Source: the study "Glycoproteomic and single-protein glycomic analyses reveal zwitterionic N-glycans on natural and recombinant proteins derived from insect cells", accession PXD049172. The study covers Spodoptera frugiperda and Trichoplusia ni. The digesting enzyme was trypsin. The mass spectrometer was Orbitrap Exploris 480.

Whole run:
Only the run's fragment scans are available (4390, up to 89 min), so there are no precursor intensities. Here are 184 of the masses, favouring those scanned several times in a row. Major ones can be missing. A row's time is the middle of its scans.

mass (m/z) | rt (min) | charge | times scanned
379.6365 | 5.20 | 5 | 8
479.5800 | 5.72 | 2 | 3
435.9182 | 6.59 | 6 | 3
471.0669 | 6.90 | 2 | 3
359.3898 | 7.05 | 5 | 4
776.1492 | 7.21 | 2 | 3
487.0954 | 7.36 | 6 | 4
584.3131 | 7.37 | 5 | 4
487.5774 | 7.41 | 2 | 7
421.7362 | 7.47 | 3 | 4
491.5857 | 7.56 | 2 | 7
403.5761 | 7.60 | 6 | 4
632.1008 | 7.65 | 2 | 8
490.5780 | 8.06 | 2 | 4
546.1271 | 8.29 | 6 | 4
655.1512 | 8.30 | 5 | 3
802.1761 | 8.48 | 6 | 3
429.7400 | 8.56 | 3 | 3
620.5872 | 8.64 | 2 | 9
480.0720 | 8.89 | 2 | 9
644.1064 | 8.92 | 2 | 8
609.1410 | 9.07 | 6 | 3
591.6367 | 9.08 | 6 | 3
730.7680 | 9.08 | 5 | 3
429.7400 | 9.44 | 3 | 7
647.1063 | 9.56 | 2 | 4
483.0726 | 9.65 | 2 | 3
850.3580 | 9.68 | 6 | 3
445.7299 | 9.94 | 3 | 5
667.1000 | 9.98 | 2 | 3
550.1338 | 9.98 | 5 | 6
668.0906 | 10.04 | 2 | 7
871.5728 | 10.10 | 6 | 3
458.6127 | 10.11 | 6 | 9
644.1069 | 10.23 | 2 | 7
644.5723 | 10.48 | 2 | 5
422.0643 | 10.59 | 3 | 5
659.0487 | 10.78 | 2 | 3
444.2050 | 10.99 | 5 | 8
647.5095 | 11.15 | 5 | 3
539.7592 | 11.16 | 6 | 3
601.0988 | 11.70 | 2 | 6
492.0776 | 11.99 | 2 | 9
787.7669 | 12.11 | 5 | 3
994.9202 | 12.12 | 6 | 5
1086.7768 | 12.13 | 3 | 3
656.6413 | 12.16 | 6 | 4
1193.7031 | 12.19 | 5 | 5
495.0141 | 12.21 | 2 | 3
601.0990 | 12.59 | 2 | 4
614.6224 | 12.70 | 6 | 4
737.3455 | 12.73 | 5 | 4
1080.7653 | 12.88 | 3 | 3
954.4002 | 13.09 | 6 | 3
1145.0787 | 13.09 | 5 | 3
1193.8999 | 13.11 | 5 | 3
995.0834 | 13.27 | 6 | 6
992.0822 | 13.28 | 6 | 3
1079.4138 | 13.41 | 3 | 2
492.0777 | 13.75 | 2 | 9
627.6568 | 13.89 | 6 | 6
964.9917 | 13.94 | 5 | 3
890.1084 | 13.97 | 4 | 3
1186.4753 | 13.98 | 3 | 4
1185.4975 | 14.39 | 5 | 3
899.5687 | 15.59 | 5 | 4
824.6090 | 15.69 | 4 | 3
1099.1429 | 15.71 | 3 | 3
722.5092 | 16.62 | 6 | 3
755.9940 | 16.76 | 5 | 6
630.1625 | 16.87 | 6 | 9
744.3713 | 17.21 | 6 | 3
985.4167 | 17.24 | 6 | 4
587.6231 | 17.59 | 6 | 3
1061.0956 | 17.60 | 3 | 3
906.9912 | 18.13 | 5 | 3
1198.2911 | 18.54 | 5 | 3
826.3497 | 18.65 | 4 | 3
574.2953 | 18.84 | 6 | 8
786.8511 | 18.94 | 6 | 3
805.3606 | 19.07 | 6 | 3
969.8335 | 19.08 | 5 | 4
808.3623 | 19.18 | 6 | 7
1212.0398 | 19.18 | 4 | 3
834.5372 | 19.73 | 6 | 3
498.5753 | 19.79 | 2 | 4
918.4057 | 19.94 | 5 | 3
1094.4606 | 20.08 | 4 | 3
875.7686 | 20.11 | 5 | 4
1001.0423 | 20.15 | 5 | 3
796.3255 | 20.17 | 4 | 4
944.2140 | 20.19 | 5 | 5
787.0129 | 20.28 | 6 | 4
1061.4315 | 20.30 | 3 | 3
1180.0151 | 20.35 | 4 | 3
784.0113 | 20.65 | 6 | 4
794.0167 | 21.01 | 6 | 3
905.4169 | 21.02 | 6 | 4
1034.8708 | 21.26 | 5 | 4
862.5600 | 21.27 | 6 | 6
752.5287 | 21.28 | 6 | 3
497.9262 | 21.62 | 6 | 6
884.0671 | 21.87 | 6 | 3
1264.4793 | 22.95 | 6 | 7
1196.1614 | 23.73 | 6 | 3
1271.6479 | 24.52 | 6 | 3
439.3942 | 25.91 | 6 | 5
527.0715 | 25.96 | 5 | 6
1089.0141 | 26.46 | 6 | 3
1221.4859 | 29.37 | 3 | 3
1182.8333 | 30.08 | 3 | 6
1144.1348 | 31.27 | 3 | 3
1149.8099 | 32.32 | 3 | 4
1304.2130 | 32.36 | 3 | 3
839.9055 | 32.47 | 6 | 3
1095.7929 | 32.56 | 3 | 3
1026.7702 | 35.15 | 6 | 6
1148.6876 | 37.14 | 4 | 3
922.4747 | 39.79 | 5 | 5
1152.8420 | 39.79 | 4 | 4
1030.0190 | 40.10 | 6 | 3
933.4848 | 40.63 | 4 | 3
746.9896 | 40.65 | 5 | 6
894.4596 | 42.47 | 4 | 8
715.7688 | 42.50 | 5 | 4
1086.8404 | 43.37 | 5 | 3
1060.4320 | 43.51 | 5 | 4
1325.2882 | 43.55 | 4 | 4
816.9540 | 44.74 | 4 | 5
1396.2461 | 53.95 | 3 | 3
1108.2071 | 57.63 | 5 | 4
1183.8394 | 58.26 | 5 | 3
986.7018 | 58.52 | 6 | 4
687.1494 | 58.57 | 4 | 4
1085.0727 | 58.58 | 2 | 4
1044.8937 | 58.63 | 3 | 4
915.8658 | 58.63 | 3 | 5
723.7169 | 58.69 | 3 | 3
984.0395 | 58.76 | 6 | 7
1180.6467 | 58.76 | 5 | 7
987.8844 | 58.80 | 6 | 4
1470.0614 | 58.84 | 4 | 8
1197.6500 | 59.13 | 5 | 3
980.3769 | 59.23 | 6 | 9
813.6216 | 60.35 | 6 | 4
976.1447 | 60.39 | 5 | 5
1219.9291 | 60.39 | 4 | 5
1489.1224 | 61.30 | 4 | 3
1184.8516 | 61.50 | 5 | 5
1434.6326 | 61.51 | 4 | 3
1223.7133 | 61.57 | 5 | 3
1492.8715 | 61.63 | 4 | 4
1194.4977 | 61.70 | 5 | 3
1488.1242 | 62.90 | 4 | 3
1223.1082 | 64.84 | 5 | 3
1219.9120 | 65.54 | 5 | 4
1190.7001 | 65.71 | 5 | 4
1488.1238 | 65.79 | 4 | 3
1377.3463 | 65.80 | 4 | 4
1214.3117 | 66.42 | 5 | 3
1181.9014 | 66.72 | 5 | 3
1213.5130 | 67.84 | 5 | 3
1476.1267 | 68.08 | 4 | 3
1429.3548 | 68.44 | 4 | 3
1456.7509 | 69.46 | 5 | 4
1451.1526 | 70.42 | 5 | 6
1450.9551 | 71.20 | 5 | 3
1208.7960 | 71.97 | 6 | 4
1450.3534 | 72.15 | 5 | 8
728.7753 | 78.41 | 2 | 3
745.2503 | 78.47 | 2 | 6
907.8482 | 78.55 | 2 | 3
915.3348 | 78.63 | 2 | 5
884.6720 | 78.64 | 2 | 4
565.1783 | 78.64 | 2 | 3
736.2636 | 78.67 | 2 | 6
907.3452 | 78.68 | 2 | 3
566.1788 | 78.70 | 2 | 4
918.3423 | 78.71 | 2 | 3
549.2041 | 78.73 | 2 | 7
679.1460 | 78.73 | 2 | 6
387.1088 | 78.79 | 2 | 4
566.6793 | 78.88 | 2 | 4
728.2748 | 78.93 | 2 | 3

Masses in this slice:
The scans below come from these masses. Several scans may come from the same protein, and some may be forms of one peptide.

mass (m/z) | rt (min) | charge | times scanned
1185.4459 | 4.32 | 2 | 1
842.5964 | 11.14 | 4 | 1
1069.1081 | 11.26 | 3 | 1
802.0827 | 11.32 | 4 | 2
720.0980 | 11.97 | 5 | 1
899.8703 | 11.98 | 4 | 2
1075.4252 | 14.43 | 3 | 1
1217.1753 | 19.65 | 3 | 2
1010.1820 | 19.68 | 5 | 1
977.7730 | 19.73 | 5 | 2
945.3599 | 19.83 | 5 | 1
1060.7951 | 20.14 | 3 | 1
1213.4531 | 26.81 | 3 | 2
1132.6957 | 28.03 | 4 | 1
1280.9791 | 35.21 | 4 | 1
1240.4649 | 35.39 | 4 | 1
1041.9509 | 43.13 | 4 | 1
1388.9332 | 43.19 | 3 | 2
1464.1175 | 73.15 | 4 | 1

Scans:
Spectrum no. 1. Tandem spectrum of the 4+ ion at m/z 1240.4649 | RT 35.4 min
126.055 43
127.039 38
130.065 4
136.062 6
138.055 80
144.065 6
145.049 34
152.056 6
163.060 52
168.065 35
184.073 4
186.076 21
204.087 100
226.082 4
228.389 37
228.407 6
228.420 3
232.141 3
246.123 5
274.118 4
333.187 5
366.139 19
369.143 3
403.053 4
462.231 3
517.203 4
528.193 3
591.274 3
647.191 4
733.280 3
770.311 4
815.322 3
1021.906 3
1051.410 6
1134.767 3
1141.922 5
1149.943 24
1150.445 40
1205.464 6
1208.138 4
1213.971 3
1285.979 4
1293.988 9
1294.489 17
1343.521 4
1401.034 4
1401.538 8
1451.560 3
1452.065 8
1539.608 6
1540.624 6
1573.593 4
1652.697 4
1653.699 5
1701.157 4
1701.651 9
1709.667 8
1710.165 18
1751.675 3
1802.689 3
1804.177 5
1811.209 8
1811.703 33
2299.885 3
Top candidate: SWN[Glycan:HexNAc2Hex7]ETDVC[Carbamidomethyl]QPC[Carbamidomethyl]NC[Carbamidomethyl]DLHYSTGNC[Carbamidomethyl]EEETGR [0.90]
Protein: Laminin subunit alpha isoform X1 (LOC118263853, A0A9R0F4E5)
Identified fragments: 204.087 [oxonium HexNAc] | 138.055 [oxonium HexNAc fragment] | 1150.445 [y(19)++ isotope] | 168.065 [oxonium HexNAc-2H2O] | 1811.703 [Y1++ isotope] | 1149.943 [y(19)++] | 186.076 [oxonium HexNAc-H2O] | 366.139 [oxonium HexHexNAc] | 1710.165 [Y0++ isotope] | 1294.489 [y(21)++ isotope] | 1293.988 [y(21)++] | 1401.538 [y(23)++ isotope] | 1811.209 [Y1++] | 1709.667 [Y0++] | 1452.065 [y(24)++ isotope] | 1205.464 [y(20)-NH3++] | 1051.410 [y(9)] | 1540.624 [y(13) isotope] | 144.065 [oxonium HexNAc fragment] | 1539.608 [y(13)] | 246.123 [a(2)] | 1653.699 [y(14) isotope] | 333.187 [y(3)] | 1652.697 [y(14)] | 517.203 [b(4)] | 274.118 [b(2)] | 1343.521 [y(22)++] | 647.191 [int. PC[Carbamidomethyl]NC[Carbamidomethyl]D] | 770.311 [y(13)++] | 1401.034 [y(23)++] | 1451.560 [y(24)++] | 1213.971 [y(20)++] | 815.322 [b(7)-NH3] | 528.193 [oxonium Hex2HexNAc] | 733.280 [b(6)] | 591.274 [y(5)] | 462.231 [y(4)] | 232.141 [y(2)]

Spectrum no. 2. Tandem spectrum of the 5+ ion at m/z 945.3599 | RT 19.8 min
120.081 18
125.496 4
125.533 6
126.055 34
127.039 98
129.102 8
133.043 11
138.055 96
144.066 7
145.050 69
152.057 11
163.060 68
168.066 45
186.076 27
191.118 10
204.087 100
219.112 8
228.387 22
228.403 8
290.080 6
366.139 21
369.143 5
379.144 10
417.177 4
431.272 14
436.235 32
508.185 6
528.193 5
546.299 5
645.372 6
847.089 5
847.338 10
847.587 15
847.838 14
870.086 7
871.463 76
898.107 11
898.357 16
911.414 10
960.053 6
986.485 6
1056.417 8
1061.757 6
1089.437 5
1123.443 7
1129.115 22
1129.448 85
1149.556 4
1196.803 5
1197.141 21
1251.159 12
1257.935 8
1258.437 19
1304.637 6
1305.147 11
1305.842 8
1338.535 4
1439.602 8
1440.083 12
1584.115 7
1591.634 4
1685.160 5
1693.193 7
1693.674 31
Top candidate: FAC[Carbamidomethyl]EPC[Carbamidomethyl]NC[Carbamidomethyl]HN[Glycan:HexNAc2Hex7]HSTEC[Carbamidomethyl]EYDPEVDKQR [0.90]
Protein: Laminin subunit alpha isoform X1 (LOC118263853, A0A9R0F4E5)
Identified fragments: 204.087 [oxonium HexNAc] | 138.055 [oxonium HexNAc fragment] | 871.463 [y(7)] | 168.066 [oxonium HexNAc-2H2O] | 436.235 [y(7)++] | 186.076 [oxonium HexNAc-H2O] | 1129.115 [Y1+++] | 1197.141 [Y2+++ isotope] | 366.139 [oxonium HexHexNAc] | 120.081 [imm. F] | 847.587 [Y1++++ 2nd isotope] | 431.272 [y(3)] | 847.838 [Y1++++ 3rd isotope] | 133.043 [imm. C(cam)] | 379.144 [b(3)] | 191.118 [a(2)] | 847.338 [Y1++++ isotope] | 219.112 [b(2)] | 144.066 [oxonium HexNAc fragment] | 645.372 [y(5)] | 290.080 [int. C[Carbamidomethyl]E] | 508.185 [b(4)] | 986.485 [y(8)] | 546.299 [y(4)] | 1196.803 [Y2+++] | 528.193 [oxonium Hex2HexNAc] | 847.089 [Y1++++] | 1149.556 [y(9)] | 1591.634 [Y0++]

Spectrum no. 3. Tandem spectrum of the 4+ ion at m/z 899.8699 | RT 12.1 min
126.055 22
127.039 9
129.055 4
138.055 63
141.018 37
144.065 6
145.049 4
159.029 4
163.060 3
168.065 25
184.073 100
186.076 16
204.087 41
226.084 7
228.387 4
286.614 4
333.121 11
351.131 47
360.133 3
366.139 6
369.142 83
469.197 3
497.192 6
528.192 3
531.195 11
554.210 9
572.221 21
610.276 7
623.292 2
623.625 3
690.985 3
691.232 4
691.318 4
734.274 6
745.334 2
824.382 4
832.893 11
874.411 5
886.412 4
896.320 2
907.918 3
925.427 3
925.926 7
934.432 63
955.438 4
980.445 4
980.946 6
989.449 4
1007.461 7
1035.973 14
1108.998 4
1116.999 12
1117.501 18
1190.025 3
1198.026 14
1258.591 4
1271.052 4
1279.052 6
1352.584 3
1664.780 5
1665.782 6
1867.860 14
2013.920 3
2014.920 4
Top candidate: C[Carbamidomethyl]AQHISFSSRN[Glycan:HexNAc4Hex6Fuc1]ETK with an M+1 precursor [0.90]
Protein: V-type proton ATPase subunit S1 (LOC118278618, A0A9R0ESM9)
Identified fragments: 934.432 [Y1++] | 138.055 [oxonium HexNAc fragment] | 204.087 [oxonium HexNAc] | 168.065 [oxonium HexNAc-2H2O] | 1117.501 [Y3++ isotope] | 186.076 [oxonium HexNAc-H2O] | 1867.860 [Y1] | 1035.973 [Y2++] | 1198.026 [Y4++] | 1116.999 [Y3++] | 832.893 [Y0++] | 1007.461 [Y1+Fuc++] | 610.276 [b(5)] | 144.065 [oxonium HexNAc fragment] | 1279.052 [Y5++] | 497.192 [b(4)] | 366.139 [oxonium HexHexNAc] | 1665.782 [Y0 isotope] | 1664.780 [Y0] | 2014.920 [Y1+Fuc isotope] | 691.318 [Y2+++ isotope] | 1108.998 [Y2+Fuc++] | 623.625 [Y1+++ isotope] | 528.192 [oxonium Hex2HexNAc] | 469.197 [a(4)] | 360.133 [b(3)] | 2013.920 [Y1+Fuc] | 690.985 [Y2+++] | 623.292 [Y1+++]

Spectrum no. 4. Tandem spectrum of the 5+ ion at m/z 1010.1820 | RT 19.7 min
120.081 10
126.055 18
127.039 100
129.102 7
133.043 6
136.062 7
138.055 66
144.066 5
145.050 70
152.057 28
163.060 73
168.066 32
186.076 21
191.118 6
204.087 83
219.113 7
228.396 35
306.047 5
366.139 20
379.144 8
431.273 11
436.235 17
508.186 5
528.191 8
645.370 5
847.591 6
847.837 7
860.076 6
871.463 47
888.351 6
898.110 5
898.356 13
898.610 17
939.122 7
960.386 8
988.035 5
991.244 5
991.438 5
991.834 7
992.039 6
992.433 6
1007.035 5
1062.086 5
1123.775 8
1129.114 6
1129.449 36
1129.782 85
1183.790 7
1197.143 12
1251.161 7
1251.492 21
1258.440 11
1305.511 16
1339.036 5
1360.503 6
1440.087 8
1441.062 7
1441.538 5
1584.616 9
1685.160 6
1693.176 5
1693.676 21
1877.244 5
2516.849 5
Top candidate: not identified

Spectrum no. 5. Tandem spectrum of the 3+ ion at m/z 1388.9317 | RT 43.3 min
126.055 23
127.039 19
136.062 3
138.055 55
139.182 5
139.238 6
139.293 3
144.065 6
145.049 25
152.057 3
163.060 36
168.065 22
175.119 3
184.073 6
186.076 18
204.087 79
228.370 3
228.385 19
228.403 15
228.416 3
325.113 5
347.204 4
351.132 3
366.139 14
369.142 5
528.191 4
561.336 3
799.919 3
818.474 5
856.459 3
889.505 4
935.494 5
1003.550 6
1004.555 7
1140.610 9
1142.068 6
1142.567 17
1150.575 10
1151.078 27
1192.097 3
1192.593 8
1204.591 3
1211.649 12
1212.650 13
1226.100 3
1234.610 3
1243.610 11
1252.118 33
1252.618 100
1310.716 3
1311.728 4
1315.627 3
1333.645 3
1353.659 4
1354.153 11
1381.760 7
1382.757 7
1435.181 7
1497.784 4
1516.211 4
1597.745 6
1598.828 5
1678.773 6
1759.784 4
Top candidate: STENGTLTDAVAHNAGSLTITAR with an N-glycan of about 1865 Da, composition not settled [0.90]
Protein: Nuclear pore membrane glycoprotein 210 (LOC118272255, A0A9R0ETW6)
Identified fragments: 204.087 [oxonium HexNAc] | 138.055 [oxonium HexNAc fragment] | 1252.118 [Y1++] | 1151.078 [Y0++ isotope] | 168.065 [oxonium HexNAc-2H2O] | 186.076 [oxonium HexNAc-H2O] | 366.139 [oxonium HexHexNAc] | 1212.650 [y(12) isotope] | 1211.649 [y(12)] | 1354.153 [Y2++ isotope] | 1150.575 [Y0++] | 1140.610 [y(11)] | 1382.757 [y(14) isotope] | 1004.555 [y(10) isotope] | 1381.760 [y(14)] | 1003.550 [y(10)] | 144.065 [oxonium HexNAc fragment] | 818.474 [y(8)] | 889.505 [y(9)] | 1353.659 [Y2++] | 347.204 [y(3)] | 1311.728 [y(13) isotope] | 528.191 [oxonium Hex2HexNAc] | 1310.716 [y(13)] | 561.336 [y(5)] | 175.119 [y(1)]

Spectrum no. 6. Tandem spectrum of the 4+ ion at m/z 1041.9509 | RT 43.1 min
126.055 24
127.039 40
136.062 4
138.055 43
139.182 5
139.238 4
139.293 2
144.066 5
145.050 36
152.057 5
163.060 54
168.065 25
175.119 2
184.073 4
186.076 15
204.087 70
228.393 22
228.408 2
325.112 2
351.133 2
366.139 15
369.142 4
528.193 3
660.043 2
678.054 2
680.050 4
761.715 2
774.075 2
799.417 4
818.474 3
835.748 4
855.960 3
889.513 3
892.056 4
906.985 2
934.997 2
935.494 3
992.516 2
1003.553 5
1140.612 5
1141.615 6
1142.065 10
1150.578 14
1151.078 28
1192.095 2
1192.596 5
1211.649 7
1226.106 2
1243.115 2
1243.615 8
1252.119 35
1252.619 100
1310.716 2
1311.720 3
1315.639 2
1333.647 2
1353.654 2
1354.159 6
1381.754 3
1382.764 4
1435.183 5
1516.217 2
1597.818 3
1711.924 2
Top candidate: STEN[Glycan:HexNAc2Hex9]GTLTDAVAHNAGSLTITAR [0.90]
Protein: Nuclear pore membrane glycoprotein 210 (LOC118272255, A0A9R0ETW6)
Identified fragments: 1252.619 [Y1++ isotope] | 204.087 [oxonium HexNAc] | 138.055 [oxonium HexNAc fragment] | 1252.119 [Y1++] | 1151.078 [Y0++ isotope] | 168.065 [oxonium HexNAc-2H2O] | 186.076 [oxonium HexNAc-H2O] | 366.139 [oxonium HexHexNAc] | 1150.578 [Y0++] | 1211.649 [y(12)] | 1141.615 [y(11) isotope] | 1354.159 [Y2++ isotope] | 1140.612 [y(11)] | 1003.553 [y(10)] | 144.066 [oxonium HexNAc fragment] | 1382.764 [y(14) isotope] | 799.417 [y(16)++] | 528.193 [oxonium Hex2HexNAc] | 818.474 [y(8)] | 1381.754 [y(14)] | 1597.818 [y(16)] | 935.494 [y(19)++ isotope] | 1311.720 [y(13) isotope] | 855.960 [y(17)++] | 889.513 [y(9)] | 1353.654 [Y2++] | 175.119 [y(1)] | 934.997 [y(19)++] | 1310.716 [y(13)]

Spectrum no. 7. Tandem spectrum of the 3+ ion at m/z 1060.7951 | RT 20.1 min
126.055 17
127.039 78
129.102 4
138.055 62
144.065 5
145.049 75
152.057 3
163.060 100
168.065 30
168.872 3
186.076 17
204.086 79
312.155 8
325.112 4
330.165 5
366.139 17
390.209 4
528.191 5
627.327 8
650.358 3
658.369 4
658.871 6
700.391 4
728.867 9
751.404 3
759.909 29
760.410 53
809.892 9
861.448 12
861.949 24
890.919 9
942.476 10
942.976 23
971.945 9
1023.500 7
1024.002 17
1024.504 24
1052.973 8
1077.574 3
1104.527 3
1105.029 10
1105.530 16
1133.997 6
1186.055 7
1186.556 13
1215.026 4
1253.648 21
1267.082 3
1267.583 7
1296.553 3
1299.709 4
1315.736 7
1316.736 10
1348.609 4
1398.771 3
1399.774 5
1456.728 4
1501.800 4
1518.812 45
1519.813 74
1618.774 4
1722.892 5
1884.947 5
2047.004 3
Top candidate: DTLIKQN[Glycan:HexNAc2Hex9]ITNR [0.90]
Protein: TEP1-F (LOC118278831, A0A9R0DS59)
Identified fragments: 204.086 [oxonium HexNAc] | 1519.813 [Y1 isotope] | 138.055 [oxonium HexNAc fragment] | 1518.812 [Y1] | 168.065 [oxonium HexNAc-2H2O] | 759.909 [Y1++] | 186.076 [oxonium HexNAc-H2O] | 366.139 [oxonium HexHexNAc] | 861.448 [Y2++] | 1316.736 [Y0 isotope] | 942.476 [Y3++] | 312.155 [b(3)-H2O] | 1023.500 [Y4++] | 1315.736 [Y0] | 330.165 [b(3)] | 528.191 [oxonium Hex2HexNAc] | 144.065 [oxonium HexNAc fragment] | 390.209 [y(3)] | 658.369 [Y0++] | 1104.527 [Y5++]

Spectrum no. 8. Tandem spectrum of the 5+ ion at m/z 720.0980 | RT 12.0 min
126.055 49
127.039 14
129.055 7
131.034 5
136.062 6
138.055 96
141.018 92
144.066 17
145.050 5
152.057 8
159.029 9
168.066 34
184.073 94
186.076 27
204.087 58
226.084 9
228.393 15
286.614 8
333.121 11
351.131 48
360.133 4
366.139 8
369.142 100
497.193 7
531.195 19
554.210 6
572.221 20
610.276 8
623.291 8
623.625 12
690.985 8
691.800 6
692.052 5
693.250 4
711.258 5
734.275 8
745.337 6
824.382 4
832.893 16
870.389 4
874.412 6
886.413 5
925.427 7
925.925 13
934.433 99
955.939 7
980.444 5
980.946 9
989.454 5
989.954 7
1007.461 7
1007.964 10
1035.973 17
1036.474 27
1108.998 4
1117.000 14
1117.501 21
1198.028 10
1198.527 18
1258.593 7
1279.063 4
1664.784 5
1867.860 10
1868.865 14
Top candidate: C[Carbamidomethyl]AQHISFSSRN[Glycan:HexNAc4Hex6Fuc1]ETK with an M+1 precursor [0.90]
Protein: V-type proton ATPase subunit S1 (LOC118278618, A0A9R0ESM9)
Identified fragments: 934.433 [Y1++] | 138.055 [oxonium HexNAc fragment] | 204.087 [oxonium HexNAc] | 168.066 [oxonium HexNAc-2H2O] | 186.076 [oxonium HexNAc-H2O] | 1036.474 [Y2++ isotope] | 1117.501 [Y3++ isotope] | 1198.527 [Y4++ isotope] | 1035.973 [Y2++] | 144.066 [oxonium HexNAc fragment] | 832.893 [Y0++] | 1868.865 [Y1 isotope] | 1117.000 [Y3++] | 623.625 [Y1+++ isotope] | 1198.028 [Y4++] | 1867.860 [Y1] | 1007.964 [Y1+Fuc++ isotope] | 690.985 [Y2+++] | 623.291 [Y1+++] | 366.139 [oxonium HexHexNAc] | 610.276 [b(5)] | 497.193 [b(4)] | 1007.461 [Y1+Fuc++] | 1664.784 [Y0] | 360.133 [b(3)] | 1108.998 [Y2+Fuc++] | 1279.063 [Y5++]

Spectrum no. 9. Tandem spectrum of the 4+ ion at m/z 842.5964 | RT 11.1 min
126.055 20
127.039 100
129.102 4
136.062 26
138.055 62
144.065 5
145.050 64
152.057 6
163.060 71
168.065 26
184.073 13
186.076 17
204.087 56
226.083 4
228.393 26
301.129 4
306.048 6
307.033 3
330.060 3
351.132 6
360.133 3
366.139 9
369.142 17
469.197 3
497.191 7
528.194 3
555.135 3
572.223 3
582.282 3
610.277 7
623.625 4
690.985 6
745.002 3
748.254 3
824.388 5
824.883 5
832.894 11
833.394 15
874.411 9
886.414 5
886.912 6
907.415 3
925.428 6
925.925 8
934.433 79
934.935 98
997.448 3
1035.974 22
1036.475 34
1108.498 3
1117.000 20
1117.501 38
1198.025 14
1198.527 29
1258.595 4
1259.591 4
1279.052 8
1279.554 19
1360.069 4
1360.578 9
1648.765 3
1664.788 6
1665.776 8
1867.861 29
Top candidate: C[Carbamidomethyl]AQHISFSSRN[Glycan:HexNAc2Hex8]ETK [0.90]
Protein: V-type proton ATPase subunit S1 (LOC118278618, A0A9R0ESM9)
Identified fragments: 934.935 [Y1++ isotope] | 934.433 [Y1++] | 138.055 [oxonium HexNAc fragment] | 204.087 [oxonium HexNAc] | 1117.501 [Y3++ isotope] | 1036.475 [Y2++ isotope] | 1867.861 [Y1] | 1198.527 [Y4++ isotope] | 168.065 [oxonium HexNAc-2H2O] | 1035.974 [Y2++] | 1117.000 [Y3++] | 1279.554 [Y5++ isotope] | 186.076 [oxonium HexNAc-H2O] | 833.394 [Y0++ isotope] | 1198.025 [Y4++] | 832.894 [Y0++] | 366.139 [oxonium HexHexNAc] | 1279.052 [Y5++] | 497.191 [b(4)] | 610.277 [b(5)] | 690.985 [Y2+++] | 1664.788 [Y0] | 144.065 [oxonium HexNAc fragment] | 129.102 [y(1)-H2O] | 469.197 [a(4)] | 360.133 [b(3)] | 745.002 [Y3+++] | 582.282 [a(5)] | 528.194 [oxonium Hex2HexNAc]

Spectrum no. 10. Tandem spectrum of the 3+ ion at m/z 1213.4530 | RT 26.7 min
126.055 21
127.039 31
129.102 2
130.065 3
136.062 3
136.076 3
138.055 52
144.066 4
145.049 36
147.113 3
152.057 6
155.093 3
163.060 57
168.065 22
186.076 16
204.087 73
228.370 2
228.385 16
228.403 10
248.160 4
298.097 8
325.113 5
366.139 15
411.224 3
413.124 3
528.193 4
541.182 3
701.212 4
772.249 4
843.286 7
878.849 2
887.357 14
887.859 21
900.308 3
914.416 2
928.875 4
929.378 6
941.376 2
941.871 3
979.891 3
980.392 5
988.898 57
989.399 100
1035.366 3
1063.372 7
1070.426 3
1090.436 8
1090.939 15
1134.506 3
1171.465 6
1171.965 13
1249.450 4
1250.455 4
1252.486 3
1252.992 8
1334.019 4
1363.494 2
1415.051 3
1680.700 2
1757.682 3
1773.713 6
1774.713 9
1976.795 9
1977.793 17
Top candidate: HC[Carbamidomethyl]DQC[Carbamidomethyl]AAGYWN[Glycan:HexNAc2Hex9]YTK [0.90]
Protein: Laminin subunit alpha isoform X1 (LOC118263853, A0A9R0F4E5)
Identified fragments: 989.399 [Y1++ isotope] | 204.087 [oxonium HexNAc] | 988.898 [Y1++] | 138.055 [oxonium HexNAc fragment] | 168.065 [oxonium HexNAc-2H2O] | 887.859 [Y0++ isotope] | 1977.793 [Y1 isotope] | 186.076 [oxonium HexNAc-H2O] | 1090.939 [Y2++ isotope] | 366.139 [oxonium HexHexNAc] | 887.357 [Y0++] | 1171.965 [Y3++ isotope] | 1774.713 [Y0 isotope] | 1976.795 [Y1] | 298.097 [b(2)] | 1252.992 [Y4++ isotope] | 1090.436 [Y2++] | 1063.372 [b(9)] | 843.286 [b(7)] | 1773.713 [Y0] | 1171.465 [Y3++] | 144.066 [oxonium HexNAc fragment] | 248.160 [y(2)] | 1250.455 [b(10) isotope] | 772.249 [b(6)] | 701.212 [b(5)] | 1249.450 [b(10)] | 528.193 [oxonium Hex2HexNAc] | 541.182 [b(4)] | 413.124 [b(3)] | 411.224 [y(3)] | 900.308 [b(8)] | 136.076 [imm. Y] | 147.113 [y(1)] | 1252.486 [Y4++] | 1363.494 [b(11)] | 129.102 [y(1)-H2O]

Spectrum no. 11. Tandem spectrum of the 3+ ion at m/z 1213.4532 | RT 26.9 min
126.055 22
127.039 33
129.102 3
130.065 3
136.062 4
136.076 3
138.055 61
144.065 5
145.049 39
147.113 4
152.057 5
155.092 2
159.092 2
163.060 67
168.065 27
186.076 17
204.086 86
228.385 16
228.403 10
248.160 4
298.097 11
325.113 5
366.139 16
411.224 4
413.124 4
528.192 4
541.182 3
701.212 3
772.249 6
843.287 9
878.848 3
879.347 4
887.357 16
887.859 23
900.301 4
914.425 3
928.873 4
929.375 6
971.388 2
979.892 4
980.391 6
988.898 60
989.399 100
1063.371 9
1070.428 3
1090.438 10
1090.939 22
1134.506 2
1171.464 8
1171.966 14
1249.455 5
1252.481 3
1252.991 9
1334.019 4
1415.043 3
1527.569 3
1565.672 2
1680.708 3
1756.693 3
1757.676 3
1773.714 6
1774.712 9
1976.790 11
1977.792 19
Top candidate: HC[Carbamidomethyl]DQC[Carbamidomethyl]AAGYWN[Glycan:HexNAc2Hex9]YTK [0.90]
Protein: Laminin subunit alpha isoform X1 (LOC118263853, A0A9R0F4E5)
Identified fragments: 989.399 [Y1++ isotope] | 204.086 [oxonium HexNAc] | 138.055 [oxonium HexNAc fragment] | 988.898 [Y1++] | 168.065 [oxonium HexNAc-2H2O] | 887.859 [Y0++ isotope] | 1090.939 [Y2++ isotope] | 1977.792 [Y1 isotope] | 186.076 [oxonium HexNAc-H2O] | 366.139 [oxonium HexHexNAc] | 887.357 [Y0++] | 1171.966 [Y3++ isotope] | 1976.790 [Y1] | 298.097 [b(2)] | 1090.438 [Y2++] | 1774.712 [Y0 isotope] | 843.287 [b(7)] | 1252.991 [Y4++ isotope] | 1063.371 [b(9)] | 1171.464 [Y3++] | 1773.714 [Y0] | 772.249 [b(6)] | 1249.455 [b(10)] | 144.065 [oxonium HexNAc fragment] | 413.124 [b(3)] | 900.301 [b(8)] | 411.224 [y(3)] | 528.192 [oxonium Hex2HexNAc] | 147.113 [y(1)] | 248.160 [y(2)] | 1252.481 [Y4++] | 541.182 [b(4)] | 129.102 [y(1)-H2O] | 136.076 [imm. Y] | 701.212 [b(5)] | 159.092 [imm. W]

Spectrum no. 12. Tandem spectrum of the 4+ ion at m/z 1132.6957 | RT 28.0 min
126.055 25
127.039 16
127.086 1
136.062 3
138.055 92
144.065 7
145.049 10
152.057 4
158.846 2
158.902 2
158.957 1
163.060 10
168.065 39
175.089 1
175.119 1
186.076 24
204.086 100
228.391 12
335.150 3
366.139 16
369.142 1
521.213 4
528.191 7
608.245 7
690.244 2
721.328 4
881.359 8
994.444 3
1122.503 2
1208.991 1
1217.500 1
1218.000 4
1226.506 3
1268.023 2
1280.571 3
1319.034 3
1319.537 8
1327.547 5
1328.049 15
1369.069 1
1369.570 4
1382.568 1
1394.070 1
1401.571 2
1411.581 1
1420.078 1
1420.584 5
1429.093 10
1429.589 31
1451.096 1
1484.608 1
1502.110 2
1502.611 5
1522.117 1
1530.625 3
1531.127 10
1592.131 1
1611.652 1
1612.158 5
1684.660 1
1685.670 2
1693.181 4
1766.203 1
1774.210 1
Top candidate: AMPNHTMC[Carbamidomethyl]NNGTQLC[Carbamidomethyl]LSGEC[Carbamidomethyl]R carrying about 2077 Da of N-glycan of unsettled composition [0.90]
Protein: ADAM10 endopeptidase (LOC118268688, A0A9R0EAJ6)
Identified fragments: 204.086 [oxonium HexNAc] | 138.055 [oxonium HexNAc fragment] | 168.065 [oxonium HexNAc-2H2O] | 1429.589 [Y2++ isotope] | 186.076 [oxonium HexNAc-H2O] | 366.139 [oxonium HexHexNAc] | 1328.049 [Y1++ isotope] | 1429.093 [Y2++] | 881.359 [y(7)] | 528.191 [oxonium Hex2HexNAc] | 608.245 [y(5)] | 144.065 [oxonium HexNAc fragment] | 1327.547 [Y1++] | 1502.611 [Y2+Fuc++ isotope] | 521.213 [y(4)] | 721.328 [y(6)] | 335.150 [y(2)] | 994.444 [y(8)] | 1280.571 [y(11)] | 1122.503 [y(9)] | 1502.110 [Y2+Fuc++] | 175.089 [a(2)] | 175.119 [y(1)]

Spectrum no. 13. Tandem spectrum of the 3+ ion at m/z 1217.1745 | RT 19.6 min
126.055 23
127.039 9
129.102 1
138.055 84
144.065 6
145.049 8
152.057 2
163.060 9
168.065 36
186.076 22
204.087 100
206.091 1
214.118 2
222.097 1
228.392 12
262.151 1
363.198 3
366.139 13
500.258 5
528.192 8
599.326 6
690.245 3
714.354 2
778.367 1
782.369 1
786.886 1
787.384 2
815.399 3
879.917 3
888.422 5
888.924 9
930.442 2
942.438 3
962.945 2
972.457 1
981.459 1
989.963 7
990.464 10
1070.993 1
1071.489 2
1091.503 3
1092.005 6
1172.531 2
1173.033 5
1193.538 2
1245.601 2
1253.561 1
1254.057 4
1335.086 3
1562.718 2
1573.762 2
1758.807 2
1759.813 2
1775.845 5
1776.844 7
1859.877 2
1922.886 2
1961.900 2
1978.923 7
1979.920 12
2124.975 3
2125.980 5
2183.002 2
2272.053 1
Top candidate: NVTTDNLTDVHTSR plus an N-glycan near 2077 Da; its composition is open [0.90]
Protein: Trehalase (LOC118264354, A0A9R0F385)
Identified fragments: 204.087 [oxonium HexNAc] | 138.055 [oxonium HexNAc fragment] | 168.065 [oxonium HexNAc-2H2O] | 186.076 [oxonium HexNAc-H2O] | 366.139 [oxonium HexHexNAc] | 1979.920 [Y2 isotope] | 990.464 [Y2++ isotope] | 888.924 [Y1++ isotope] | 528.192 [oxonium Hex2HexNAc] | 1978.923 [Y2] | 989.963 [Y2++] | 1776.844 [Y1 isotope] | 144.065 [oxonium HexNAc fragment] | 599.326 [y(5)] | 2125.980 [Y2+Fuc isotope] | 888.422 [Y1++] | 1775.845 [Y1] | 500.258 [y(4)] | 815.399 [y(7)] | 2124.975 [Y2+Fuc] | 363.198 [y(3)] | 1071.489 [Y3++ isotope] | 714.354 [y(6)] | 214.118 [b(2)] | 787.384 [Y0++ isotope] | 1193.538 [b(11)-NH3] | 262.151 [y(2)] | 786.886 [Y0++] | 1070.993 [Y3++]

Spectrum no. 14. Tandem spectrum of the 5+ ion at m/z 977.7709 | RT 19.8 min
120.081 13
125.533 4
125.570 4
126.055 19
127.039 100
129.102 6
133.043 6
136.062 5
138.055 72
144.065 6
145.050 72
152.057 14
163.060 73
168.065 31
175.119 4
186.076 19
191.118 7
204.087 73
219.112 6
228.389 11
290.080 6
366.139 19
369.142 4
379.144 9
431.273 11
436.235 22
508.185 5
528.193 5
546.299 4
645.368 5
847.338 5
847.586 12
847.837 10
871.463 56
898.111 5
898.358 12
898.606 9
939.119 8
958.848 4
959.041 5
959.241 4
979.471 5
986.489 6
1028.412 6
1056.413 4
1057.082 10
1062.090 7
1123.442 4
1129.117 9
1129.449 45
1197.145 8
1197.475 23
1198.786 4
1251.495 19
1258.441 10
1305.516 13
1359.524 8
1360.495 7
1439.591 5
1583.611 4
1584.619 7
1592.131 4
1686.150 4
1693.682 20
Top candidate: none found

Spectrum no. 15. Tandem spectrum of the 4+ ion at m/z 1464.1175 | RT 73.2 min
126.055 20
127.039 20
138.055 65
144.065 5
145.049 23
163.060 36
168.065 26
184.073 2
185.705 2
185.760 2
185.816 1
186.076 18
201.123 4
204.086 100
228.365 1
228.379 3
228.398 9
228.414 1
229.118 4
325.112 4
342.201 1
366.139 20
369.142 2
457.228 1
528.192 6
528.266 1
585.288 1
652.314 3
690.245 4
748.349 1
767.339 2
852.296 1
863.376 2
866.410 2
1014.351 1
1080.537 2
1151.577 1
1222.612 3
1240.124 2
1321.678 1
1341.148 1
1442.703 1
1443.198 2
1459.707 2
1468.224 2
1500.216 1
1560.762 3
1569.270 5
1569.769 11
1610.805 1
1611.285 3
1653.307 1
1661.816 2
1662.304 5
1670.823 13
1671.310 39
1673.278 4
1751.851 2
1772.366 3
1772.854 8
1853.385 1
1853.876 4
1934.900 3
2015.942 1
Top candidate: no reliable match

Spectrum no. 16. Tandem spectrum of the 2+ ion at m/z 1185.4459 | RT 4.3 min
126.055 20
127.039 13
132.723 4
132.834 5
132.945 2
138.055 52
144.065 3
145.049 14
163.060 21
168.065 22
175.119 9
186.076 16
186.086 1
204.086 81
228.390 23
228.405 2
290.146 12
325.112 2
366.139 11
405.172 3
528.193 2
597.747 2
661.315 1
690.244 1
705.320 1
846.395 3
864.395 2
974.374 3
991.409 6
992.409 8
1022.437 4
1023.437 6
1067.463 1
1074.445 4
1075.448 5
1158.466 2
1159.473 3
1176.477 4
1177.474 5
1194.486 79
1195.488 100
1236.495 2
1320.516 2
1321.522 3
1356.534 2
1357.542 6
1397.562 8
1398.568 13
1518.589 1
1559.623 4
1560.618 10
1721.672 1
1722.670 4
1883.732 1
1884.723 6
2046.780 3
Top candidate: GDN[Glycan:HexNAc2Hex6]NSVDDR [0.90]
Protein: Signal peptidase complex catalytic subunit SEC11 (LOC118268163, A0A9R0D330)
Identified fragments: 1195.488 [Y1 isotope] | 204.086 [oxonium HexNAc] | 1194.486 [Y1] | 138.055 [oxonium HexNAc fragment] | 168.065 [oxonium HexNAc-2H2O] | 186.076 [oxonium HexNAc-H2O] | 290.146 [y(2)] | 366.139 [oxonium HexHexNAc] | 175.119 [y(1)] | 1397.562 [Y2] | 991.409 [Y0] | 1559.623 [Y3] | 144.065 [oxonium HexNAc fragment] | 405.172 [y(3)] | 597.747 [Y1++] | 528.193 [oxonium Hex2HexNAc] | 1883.732 [Y5] | 1721.672 [Y4] | 705.320 [y(6)]

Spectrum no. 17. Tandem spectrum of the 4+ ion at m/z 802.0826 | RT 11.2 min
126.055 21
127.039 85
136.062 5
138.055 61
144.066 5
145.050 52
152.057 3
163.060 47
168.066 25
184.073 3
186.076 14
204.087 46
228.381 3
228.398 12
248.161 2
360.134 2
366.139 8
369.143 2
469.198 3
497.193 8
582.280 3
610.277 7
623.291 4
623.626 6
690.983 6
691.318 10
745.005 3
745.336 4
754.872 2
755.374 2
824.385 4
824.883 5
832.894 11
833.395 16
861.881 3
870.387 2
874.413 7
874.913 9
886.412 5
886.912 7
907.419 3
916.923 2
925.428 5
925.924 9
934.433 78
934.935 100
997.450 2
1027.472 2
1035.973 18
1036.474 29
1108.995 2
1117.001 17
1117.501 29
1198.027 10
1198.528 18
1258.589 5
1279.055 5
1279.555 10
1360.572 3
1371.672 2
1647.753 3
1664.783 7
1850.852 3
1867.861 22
Top candidate: C[Carbamidomethyl]AQHISFSSRN[Glycan:HexNAc2Hex7]ETK [0.90]
Protein: V-type proton ATPase subunit S1 (LOC118278618, A0A9R0ESM9)
Identified fragments: 934.935 [Y1++ isotope] | 934.433 [Y1++] | 138.055 [oxonium HexNAc fragment] | 204.087 [oxonium HexNAc] | 1117.501 [Y3++ isotope] | 1036.474 [Y2++ isotope] | 168.066 [oxonium HexNAc-2H2O] | 1867.861 [Y1] | 1035.973 [Y2++] | 1198.528 [Y4++ isotope] | 1117.001 [Y3++] | 833.395 [Y0++ isotope] | 186.076 [oxonium HexNAc-H2O] | 832.894 [Y0++] | 1198.027 [Y4++] | 691.318 [Y2+++ isotope] | 1279.555 [Y5++ isotope] | 366.139 [oxonium HexHexNAc] | 497.193 [b(4)] | 610.277 [b(5)] | 1664.783 [Y0] | 690.983 [Y2+++] | 623.626 [Y1+++ isotope] | 144.066 [oxonium HexNAc fragment] | 1279.055 [Y5++] | 745.336 [Y3+++ isotope] | 623.291 [Y1+++] | 469.198 [a(4)] | 745.005 [Y3+++] | 582.280 [a(5)] | 360.134 [b(3)] | 248.161 [y(2)]

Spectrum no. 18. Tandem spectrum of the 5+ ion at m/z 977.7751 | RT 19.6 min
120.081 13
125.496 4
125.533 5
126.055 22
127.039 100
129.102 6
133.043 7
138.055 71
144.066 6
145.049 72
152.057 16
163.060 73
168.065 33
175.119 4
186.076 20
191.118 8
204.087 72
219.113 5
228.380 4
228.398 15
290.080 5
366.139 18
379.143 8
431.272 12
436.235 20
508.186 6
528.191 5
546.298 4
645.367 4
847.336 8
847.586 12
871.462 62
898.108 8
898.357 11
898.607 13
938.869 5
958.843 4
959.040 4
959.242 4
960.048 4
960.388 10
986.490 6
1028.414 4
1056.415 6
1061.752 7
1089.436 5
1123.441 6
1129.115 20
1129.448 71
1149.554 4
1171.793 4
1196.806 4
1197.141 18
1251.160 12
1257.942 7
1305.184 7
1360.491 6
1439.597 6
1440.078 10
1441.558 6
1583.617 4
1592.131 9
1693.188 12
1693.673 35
Top candidate: FAC[Carbamidomethyl]EPC[Carbamidomethyl]NC[Carbamidomethyl]HN[Glycan:HexNAc2Hex8]HSTEC[Carbamidomethyl]EYDPEVDKQR [0.90]
Protein: Laminin subunit alpha isoform X1 (LOC118263853, A0A9R0F4E5)
Identified fragments: 204.087 [oxonium HexNAc] | 1129.448 [Y1+++ isotope] | 138.055 [oxonium HexNAc fragment] | 871.462 [y(7)] | 168.065 [oxonium HexNAc-2H2O] | 436.235 [y(7)++] | 186.076 [oxonium HexNAc-H2O] | 1129.115 [Y1+++] | 366.139 [oxonium HexHexNAc] | 1197.141 [Y2+++ isotope] | 120.081 [imm. F] | 431.272 [y(3)] | 191.118 [a(2)] | 379.143 [b(3)] | 133.043 [imm. C(cam)] | 508.186 [b(4)] | 144.066 [oxonium HexNAc fragment] | 986.490 [y(8)] | 219.113 [b(2)] | 528.191 [oxonium Hex2HexNAc] | 1196.806 [Y2+++] | 645.367 [y(5)] | 175.119 [y(1)] | 546.298 [y(4)] | 1149.554 [y(9)]

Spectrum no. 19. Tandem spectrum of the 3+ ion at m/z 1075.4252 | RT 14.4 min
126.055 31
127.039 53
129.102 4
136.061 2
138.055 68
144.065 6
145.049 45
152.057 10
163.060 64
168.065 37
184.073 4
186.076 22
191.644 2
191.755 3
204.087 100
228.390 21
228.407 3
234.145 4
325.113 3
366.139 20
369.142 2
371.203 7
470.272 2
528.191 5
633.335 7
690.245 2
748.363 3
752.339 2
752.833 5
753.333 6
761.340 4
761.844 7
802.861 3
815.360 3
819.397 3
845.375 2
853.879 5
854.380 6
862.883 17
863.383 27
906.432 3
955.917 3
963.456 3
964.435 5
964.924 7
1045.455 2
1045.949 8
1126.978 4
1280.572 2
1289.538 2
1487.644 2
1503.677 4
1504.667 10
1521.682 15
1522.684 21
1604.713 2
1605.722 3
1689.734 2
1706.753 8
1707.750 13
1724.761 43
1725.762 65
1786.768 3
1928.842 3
Top candidate: ESLDN[Glycan:HexNAc2Hex8]GSADYVHSK [0.90]
Protein: Laminin subunit alpha isoform X1 (LOC118263853, A0A9R0F4E5)
Identified fragments: 204.087 [oxonium HexNAc] | 138.055 [oxonium HexNAc fragment] | 1725.762 [Y1 isotope] | 1724.761 [Y1] | 168.065 [oxonium HexNAc-2H2O] | 863.383 [Y1++ isotope] | 186.076 [oxonium HexNAc-H2O] | 1522.684 [Y0 isotope] | 366.139 [oxonium HexHexNAc] | 862.883 [Y1++] | 1521.682 [Y0] | 633.335 [y(5)] | 371.203 [y(3)] | 761.844 [Y0++ isotope] | 144.065 [oxonium HexNAc fragment] | 528.191 [oxonium Hex2HexNAc] | 761.340 [Y0++] | 129.102 [y(1)-H2O] | 234.145 [y(2)] | 963.456 [y(9)] | 748.363 [y(6)] | 906.432 [y(8)] | 819.397 [y(7)] | 470.272 [y(4)] | 1045.455 [Y3++]

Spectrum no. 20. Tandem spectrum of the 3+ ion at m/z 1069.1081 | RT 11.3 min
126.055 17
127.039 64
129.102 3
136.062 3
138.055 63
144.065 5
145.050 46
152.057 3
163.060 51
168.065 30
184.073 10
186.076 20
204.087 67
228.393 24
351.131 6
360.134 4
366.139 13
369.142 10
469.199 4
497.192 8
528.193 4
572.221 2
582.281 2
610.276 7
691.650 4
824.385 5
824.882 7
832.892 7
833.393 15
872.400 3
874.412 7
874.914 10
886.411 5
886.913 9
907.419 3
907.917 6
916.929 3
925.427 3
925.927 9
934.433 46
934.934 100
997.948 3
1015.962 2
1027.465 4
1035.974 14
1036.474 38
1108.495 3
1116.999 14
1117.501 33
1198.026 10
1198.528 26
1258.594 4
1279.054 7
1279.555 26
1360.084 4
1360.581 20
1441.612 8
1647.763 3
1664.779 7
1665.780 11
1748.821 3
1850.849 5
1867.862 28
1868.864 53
Top candidate: C[Carbamidomethyl]AQHISFSSRN[Glycan:HexNAc2Hex7]ETK [0.90]
Protein: V-type proton ATPase subunit S1 (LOC118278618, A0A9R0ESM9)
Identified fragments: 934.934 [Y1++ isotope] | 204.087 [oxonium HexNAc] | 138.055 [oxonium HexNAc fragment] | 1868.864 [Y1 isotope] | 934.433 [Y1++] | 1117.501 [Y3++ isotope] | 168.065 [oxonium HexNAc-2H2O] | 1867.862 [Y1] | 1198.528 [Y4++ isotope] | 186.076 [oxonium HexNAc-H2O] | 1035.974 [Y2++] | 1116.999 [Y3++] | 366.139 [oxonium HexHexNAc] | 1665.780 [Y0 isotope] | 1198.026 [Y4++] | 497.192 [b(4)] | 1279.054 [Y5++] | 832.892 [Y0++] | 1664.779 [Y0] | 610.276 [b(5)] | 144.065 [oxonium HexNAc fragment] | 360.134 [b(3)] | 528.193 [oxonium Hex2HexNAc] | 469.199 [a(4)] | 129.102 [y(1)-H2O] | 582.281 [a(5)]

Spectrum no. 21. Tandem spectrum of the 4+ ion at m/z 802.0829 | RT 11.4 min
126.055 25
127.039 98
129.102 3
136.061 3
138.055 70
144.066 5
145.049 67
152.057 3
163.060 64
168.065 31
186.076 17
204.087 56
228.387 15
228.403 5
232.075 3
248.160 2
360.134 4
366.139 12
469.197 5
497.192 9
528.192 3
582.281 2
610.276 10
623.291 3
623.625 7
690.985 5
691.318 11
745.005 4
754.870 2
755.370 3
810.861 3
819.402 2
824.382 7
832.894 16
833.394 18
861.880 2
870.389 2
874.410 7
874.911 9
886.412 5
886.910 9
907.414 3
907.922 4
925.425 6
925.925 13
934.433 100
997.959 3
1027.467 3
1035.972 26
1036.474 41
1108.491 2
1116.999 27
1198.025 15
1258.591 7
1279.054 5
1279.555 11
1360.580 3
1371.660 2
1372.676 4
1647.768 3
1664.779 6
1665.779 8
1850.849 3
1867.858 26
Top candidate: C[Carbamidomethyl]AQHISFSSRN[Glycan:HexNAc2Hex7]ETK [0.90]
Protein: V-type proton ATPase subunit S1 (LOC118278618, A0A9R0ESM9)
Identified fragments: 934.433 [Y1++] | 138.055 [oxonium HexNAc fragment] | 204.087 [oxonium HexNAc] | 1036.474 [Y2++ isotope] | 168.065 [oxonium HexNAc-2H2O] | 1116.999 [Y3++] | 1035.972 [Y2++] | 1867.858 [Y1] | 833.394 [Y0++ isotope] | 186.076 [oxonium HexNAc-H2O] | 832.894 [Y0++] | 1198.025 [Y4++] | 366.139 [oxonium HexHexNAc] | 1279.555 [Y5++ isotope] | 691.318 [Y2+++ isotope] | 610.276 [b(5)] | 497.192 [b(4)] | 1665.779 [Y0 isotope] | 1664.779 [Y0] | 690.985 [Y2+++] | 469.197 [a(4)] | 144.066 [oxonium HexNAc fragment] | 1279.054 [Y5++] | 360.134 [b(3)] | 745.005 [Y3+++] | 129.102 [y(1)-H2O] | 232.075 [b(2)] | 623.291 [Y1+++] | 528.192 [oxonium Hex2HexNAc] | 582.281 [a(5)] | 248.160 [y(2)]

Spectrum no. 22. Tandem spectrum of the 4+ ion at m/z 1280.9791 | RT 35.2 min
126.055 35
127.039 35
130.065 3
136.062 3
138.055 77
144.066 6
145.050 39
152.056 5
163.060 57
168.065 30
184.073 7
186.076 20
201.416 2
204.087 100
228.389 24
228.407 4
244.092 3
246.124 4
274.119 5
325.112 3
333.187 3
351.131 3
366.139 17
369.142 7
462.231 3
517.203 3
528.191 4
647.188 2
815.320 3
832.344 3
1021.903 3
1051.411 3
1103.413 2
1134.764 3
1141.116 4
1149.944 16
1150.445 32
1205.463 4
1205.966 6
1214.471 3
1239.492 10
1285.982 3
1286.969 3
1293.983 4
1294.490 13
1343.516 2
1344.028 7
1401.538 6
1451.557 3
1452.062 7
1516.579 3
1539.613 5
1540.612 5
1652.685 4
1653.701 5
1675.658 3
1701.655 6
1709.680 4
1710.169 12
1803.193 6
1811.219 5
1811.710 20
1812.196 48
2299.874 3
Top candidate: SWN[Glycan:HexNAc2Hex8]ETDVC[Carbamidomethyl]QPC[Carbamidomethyl]NC[Carbamidomethyl]DLHYSTGNC[Carbamidomethyl]EEETGR [0.90]
Protein: Laminin subunit alpha isoform X1 (LOC118263853, A0A9R0F4E5)
Identified fragments: 204.087 [oxonium HexNAc] | 138.055 [oxonium HexNAc fragment] | 1150.445 [y(19)++ isotope] | 168.065 [oxonium HexNAc-2H2O] | 186.076 [oxonium HexNAc-H2O] | 366.139 [oxonium HexHexNAc] | 1149.944 [y(19)++] | 1294.490 [y(21)++ isotope] | 1710.169 [Y0++ isotope] | 1239.492 [y(11)] | 1452.062 [y(24)++ isotope] | 1344.028 [y(22)++ isotope] | 1205.966 [y(20)-NH3++ isotope] | 144.066 [oxonium HexNAc fragment] | 1540.612 [y(13) isotope] | 274.119 [b(2)] | 1653.701 [y(14) isotope] | 1539.613 [y(13)] | 1811.219 [Y1++] | 1293.983 [y(21)++] | 246.124 [a(2)] | 1709.680 [Y0++] | 1652.685 [y(14)] | 1205.463 [y(20)-NH3++] | 528.191 [oxonium Hex2HexNAc] | 1051.411 [y(9)] | 517.203 [b(4)] | 832.344 [b(7)] | 815.320 [b(7)-NH3] | 1451.557 [y(24)++] | 244.092 [int. NE] | 333.187 [y(3)] | 462.231 [y(4)] | 1103.413 [b(9)-NH3] | 647.188 [int. PC[Carbamidomethyl]NC[Carbamidomethyl]D] | 1343.516 [y(22)++]

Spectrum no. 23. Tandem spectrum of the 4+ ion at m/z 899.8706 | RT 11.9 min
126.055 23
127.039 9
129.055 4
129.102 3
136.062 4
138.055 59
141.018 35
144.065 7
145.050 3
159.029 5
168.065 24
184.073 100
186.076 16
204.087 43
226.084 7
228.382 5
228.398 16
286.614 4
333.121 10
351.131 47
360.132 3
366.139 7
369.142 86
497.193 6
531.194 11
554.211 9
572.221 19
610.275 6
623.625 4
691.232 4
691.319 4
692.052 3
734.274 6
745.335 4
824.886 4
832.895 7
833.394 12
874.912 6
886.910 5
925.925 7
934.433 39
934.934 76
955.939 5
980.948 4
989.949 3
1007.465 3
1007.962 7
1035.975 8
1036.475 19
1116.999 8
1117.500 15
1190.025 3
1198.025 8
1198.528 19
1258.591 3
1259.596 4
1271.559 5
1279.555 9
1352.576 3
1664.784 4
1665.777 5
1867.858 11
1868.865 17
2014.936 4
Top candidate: C[Carbamidomethyl]AQHISFSSRN[Glycan:HexNAc4Hex6Fuc1]ETK with an M+1 precursor [0.90]
Protein: V-type proton ATPase subunit S1 (LOC118278618, A0A9R0ESM9)
Identified fragments: 934.934 [Y1++ isotope] | 138.055 [oxonium HexNAc fragment] | 204.087 [oxonium HexNAc] | 934.433 [Y1++] | 168.065 [oxonium HexNAc-2H2O] | 1036.475 [Y2++ isotope] | 1198.528 [Y4++ isotope] | 1868.865 [Y1 isotope] | 186.076 [oxonium HexNAc-H2O] | 1117.500 [Y3++ isotope] | 833.394 [Y0++ isotope] | 1867.858 [Y1] | 1035.975 [Y2++] | 1116.999 [Y3++] | 1198.025 [Y4++] | 832.895 [Y0++] | 1007.962 [Y1+Fuc++ isotope] | 144.065 [oxonium HexNAc fragment] | 366.139 [oxonium HexHexNAc] | 610.275 [b(5)] | 497.193 [b(4)] | 1665.777 [Y0 isotope] | 1271.559 [b(11)-NH3] | 1664.784 [Y0] | 1007.465 [Y1+Fuc++] | 129.102 [y(1)-H2O] | 360.132 [b(3)]

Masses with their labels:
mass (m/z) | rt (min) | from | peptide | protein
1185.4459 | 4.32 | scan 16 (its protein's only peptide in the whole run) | GDN[Glycan:HexNAc2Hex6]NSVDDR | Signal peptidase complex catalytic subunit SEC11 (A0A9R0D330) (rests on one peptide)
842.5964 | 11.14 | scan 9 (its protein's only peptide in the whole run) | C[Carbamidomethyl]AQHISFSSRN[Glycan:HexNAc2Hex8]ETK | V-type proton ATPase subunit S1 (A0A9R0ESM9) (rests on one peptide)
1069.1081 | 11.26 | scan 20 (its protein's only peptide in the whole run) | C[Carbamidomethyl]AQHISFSSRN[Glycan:HexNAc2Hex7]ETK | V-type proton ATPase subunit S1 (A0A9R0ESM9) (rests on one peptide)
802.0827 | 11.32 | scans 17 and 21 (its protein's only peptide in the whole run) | C[Carbamidomethyl]AQHISFSSRN[Glycan:HexNAc2Hex7]ETK | V-type proton ATPase subunit S1 (A0A9R0ESM9) (rests on one peptide)
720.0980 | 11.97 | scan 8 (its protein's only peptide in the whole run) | C[Carbamidomethyl]AQHISFSSRN[Glycan:HexNAc4Hex6Fuc1]ETK with an M+1 precursor | V-type proton ATPase subunit S1 (A0A9R0ESM9) (rests on one peptide)
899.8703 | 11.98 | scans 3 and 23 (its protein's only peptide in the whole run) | C[Carbamidomethyl]AQHISFSSRN[Glycan:HexNAc4Hex6Fuc1]ETK with an M+1 precursor | V-type proton ATPase subunit S1 (A0A9R0ESM9) (rests on one peptide)
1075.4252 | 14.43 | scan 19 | ESLDN[Glycan:HexNAc2Hex8]GSADYVHSK | Laminin subunit alpha isoform X1 (A0A9R0F4E5)
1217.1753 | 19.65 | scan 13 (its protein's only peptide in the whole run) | NVTTDNLTDVHTSR with an N-glycan of about 2077 Da, composition not settled | Trehalase (A0A9R0F385) (rests on one peptide)
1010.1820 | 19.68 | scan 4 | no label | -
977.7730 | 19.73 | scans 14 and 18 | FAC[Carbamidomethyl]EPC[Carbamidomethyl]NC[Carbamidomethyl]HN[Glycan:HexNAc2Hex8]HSTEC[Carbamidomethyl]EYDPEVDKQR | Laminin subunit alpha isoform X1 (A0A9R0F4E5)
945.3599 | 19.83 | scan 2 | FAC[Carbamidomethyl]EPC[Carbamidomethyl]NC[Carbamidomethyl]HN[Glycan:HexNAc2Hex7]HSTEC[Carbamidomethyl]EYDPEVDKQR | Laminin subunit alpha isoform X1 (A0A9R0F4E5)
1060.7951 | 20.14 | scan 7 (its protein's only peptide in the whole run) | DTLIKQN[Glycan:HexNAc2Hex9]ITNR | TEP1-F (A0A9R0DS59) (rests on one peptide)
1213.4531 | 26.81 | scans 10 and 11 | HC[Carbamidomethyl]DQC[Carbamidomethyl]AAGYWN[Glycan:HexNAc2Hex9]YTK | Laminin subunit alpha isoform X1 (A0A9R0F4E5)
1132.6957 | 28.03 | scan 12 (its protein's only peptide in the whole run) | AMPNHTMC[Carbamidomethyl]NNGTQLC[Carbamidomethyl]LSGEC[Carbamidomethyl]R with an N-glycan of about 2077 Da, composition not settled | ADAM10 endopeptidase (A0A9R0EAJ6) (rests on one peptide)
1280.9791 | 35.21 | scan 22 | SWN[Glycan:HexNAc2Hex8]ETDVC[Carbamidomethyl]QPC[Carbamidomethyl]NC[Carbamidomethyl]DLHYSTGNC[Carbamidomethyl]EEETGR | Laminin subunit alpha isoform X1 (A0A9R0F4E5)
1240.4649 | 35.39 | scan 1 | SWN[Glycan:HexNAc2Hex7]ETDVC[Carbamidomethyl]QPC[Carbamidomethyl]NC[Carbamidomethyl]DLHYSTGNC[Carbamidomethyl]EEETGR | Laminin subunit alpha isoform X1 (A0A9R0F4E5)
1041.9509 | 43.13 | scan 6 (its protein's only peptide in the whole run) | STEN[Glycan:HexNAc2Hex9]GTLTDAVAHNAGSLTITAR | Nuclear pore membrane glycoprotein 210 (A0A9R0ETW6) (rests on one peptide)
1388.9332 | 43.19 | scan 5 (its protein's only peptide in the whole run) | STENGTLTDAVAHNAGSLTITAR carrying about 1865 Da of N-glycan of unsettled composition | Nuclear pore membrane glycoprotein 210 (A0A9R0ETW6) (rests on one peptide)
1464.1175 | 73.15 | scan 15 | no label | -

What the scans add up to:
- Scans 1, 2, 10, 11, 18, 19 and 22: 4 peptides of Laminin subunit alpha isoform X1 (LOC118263853, A0A9R0F4E5). These scans cover residues 323-347, 388-415, 2035-2048 and 2777-2790 of its 3680 residues.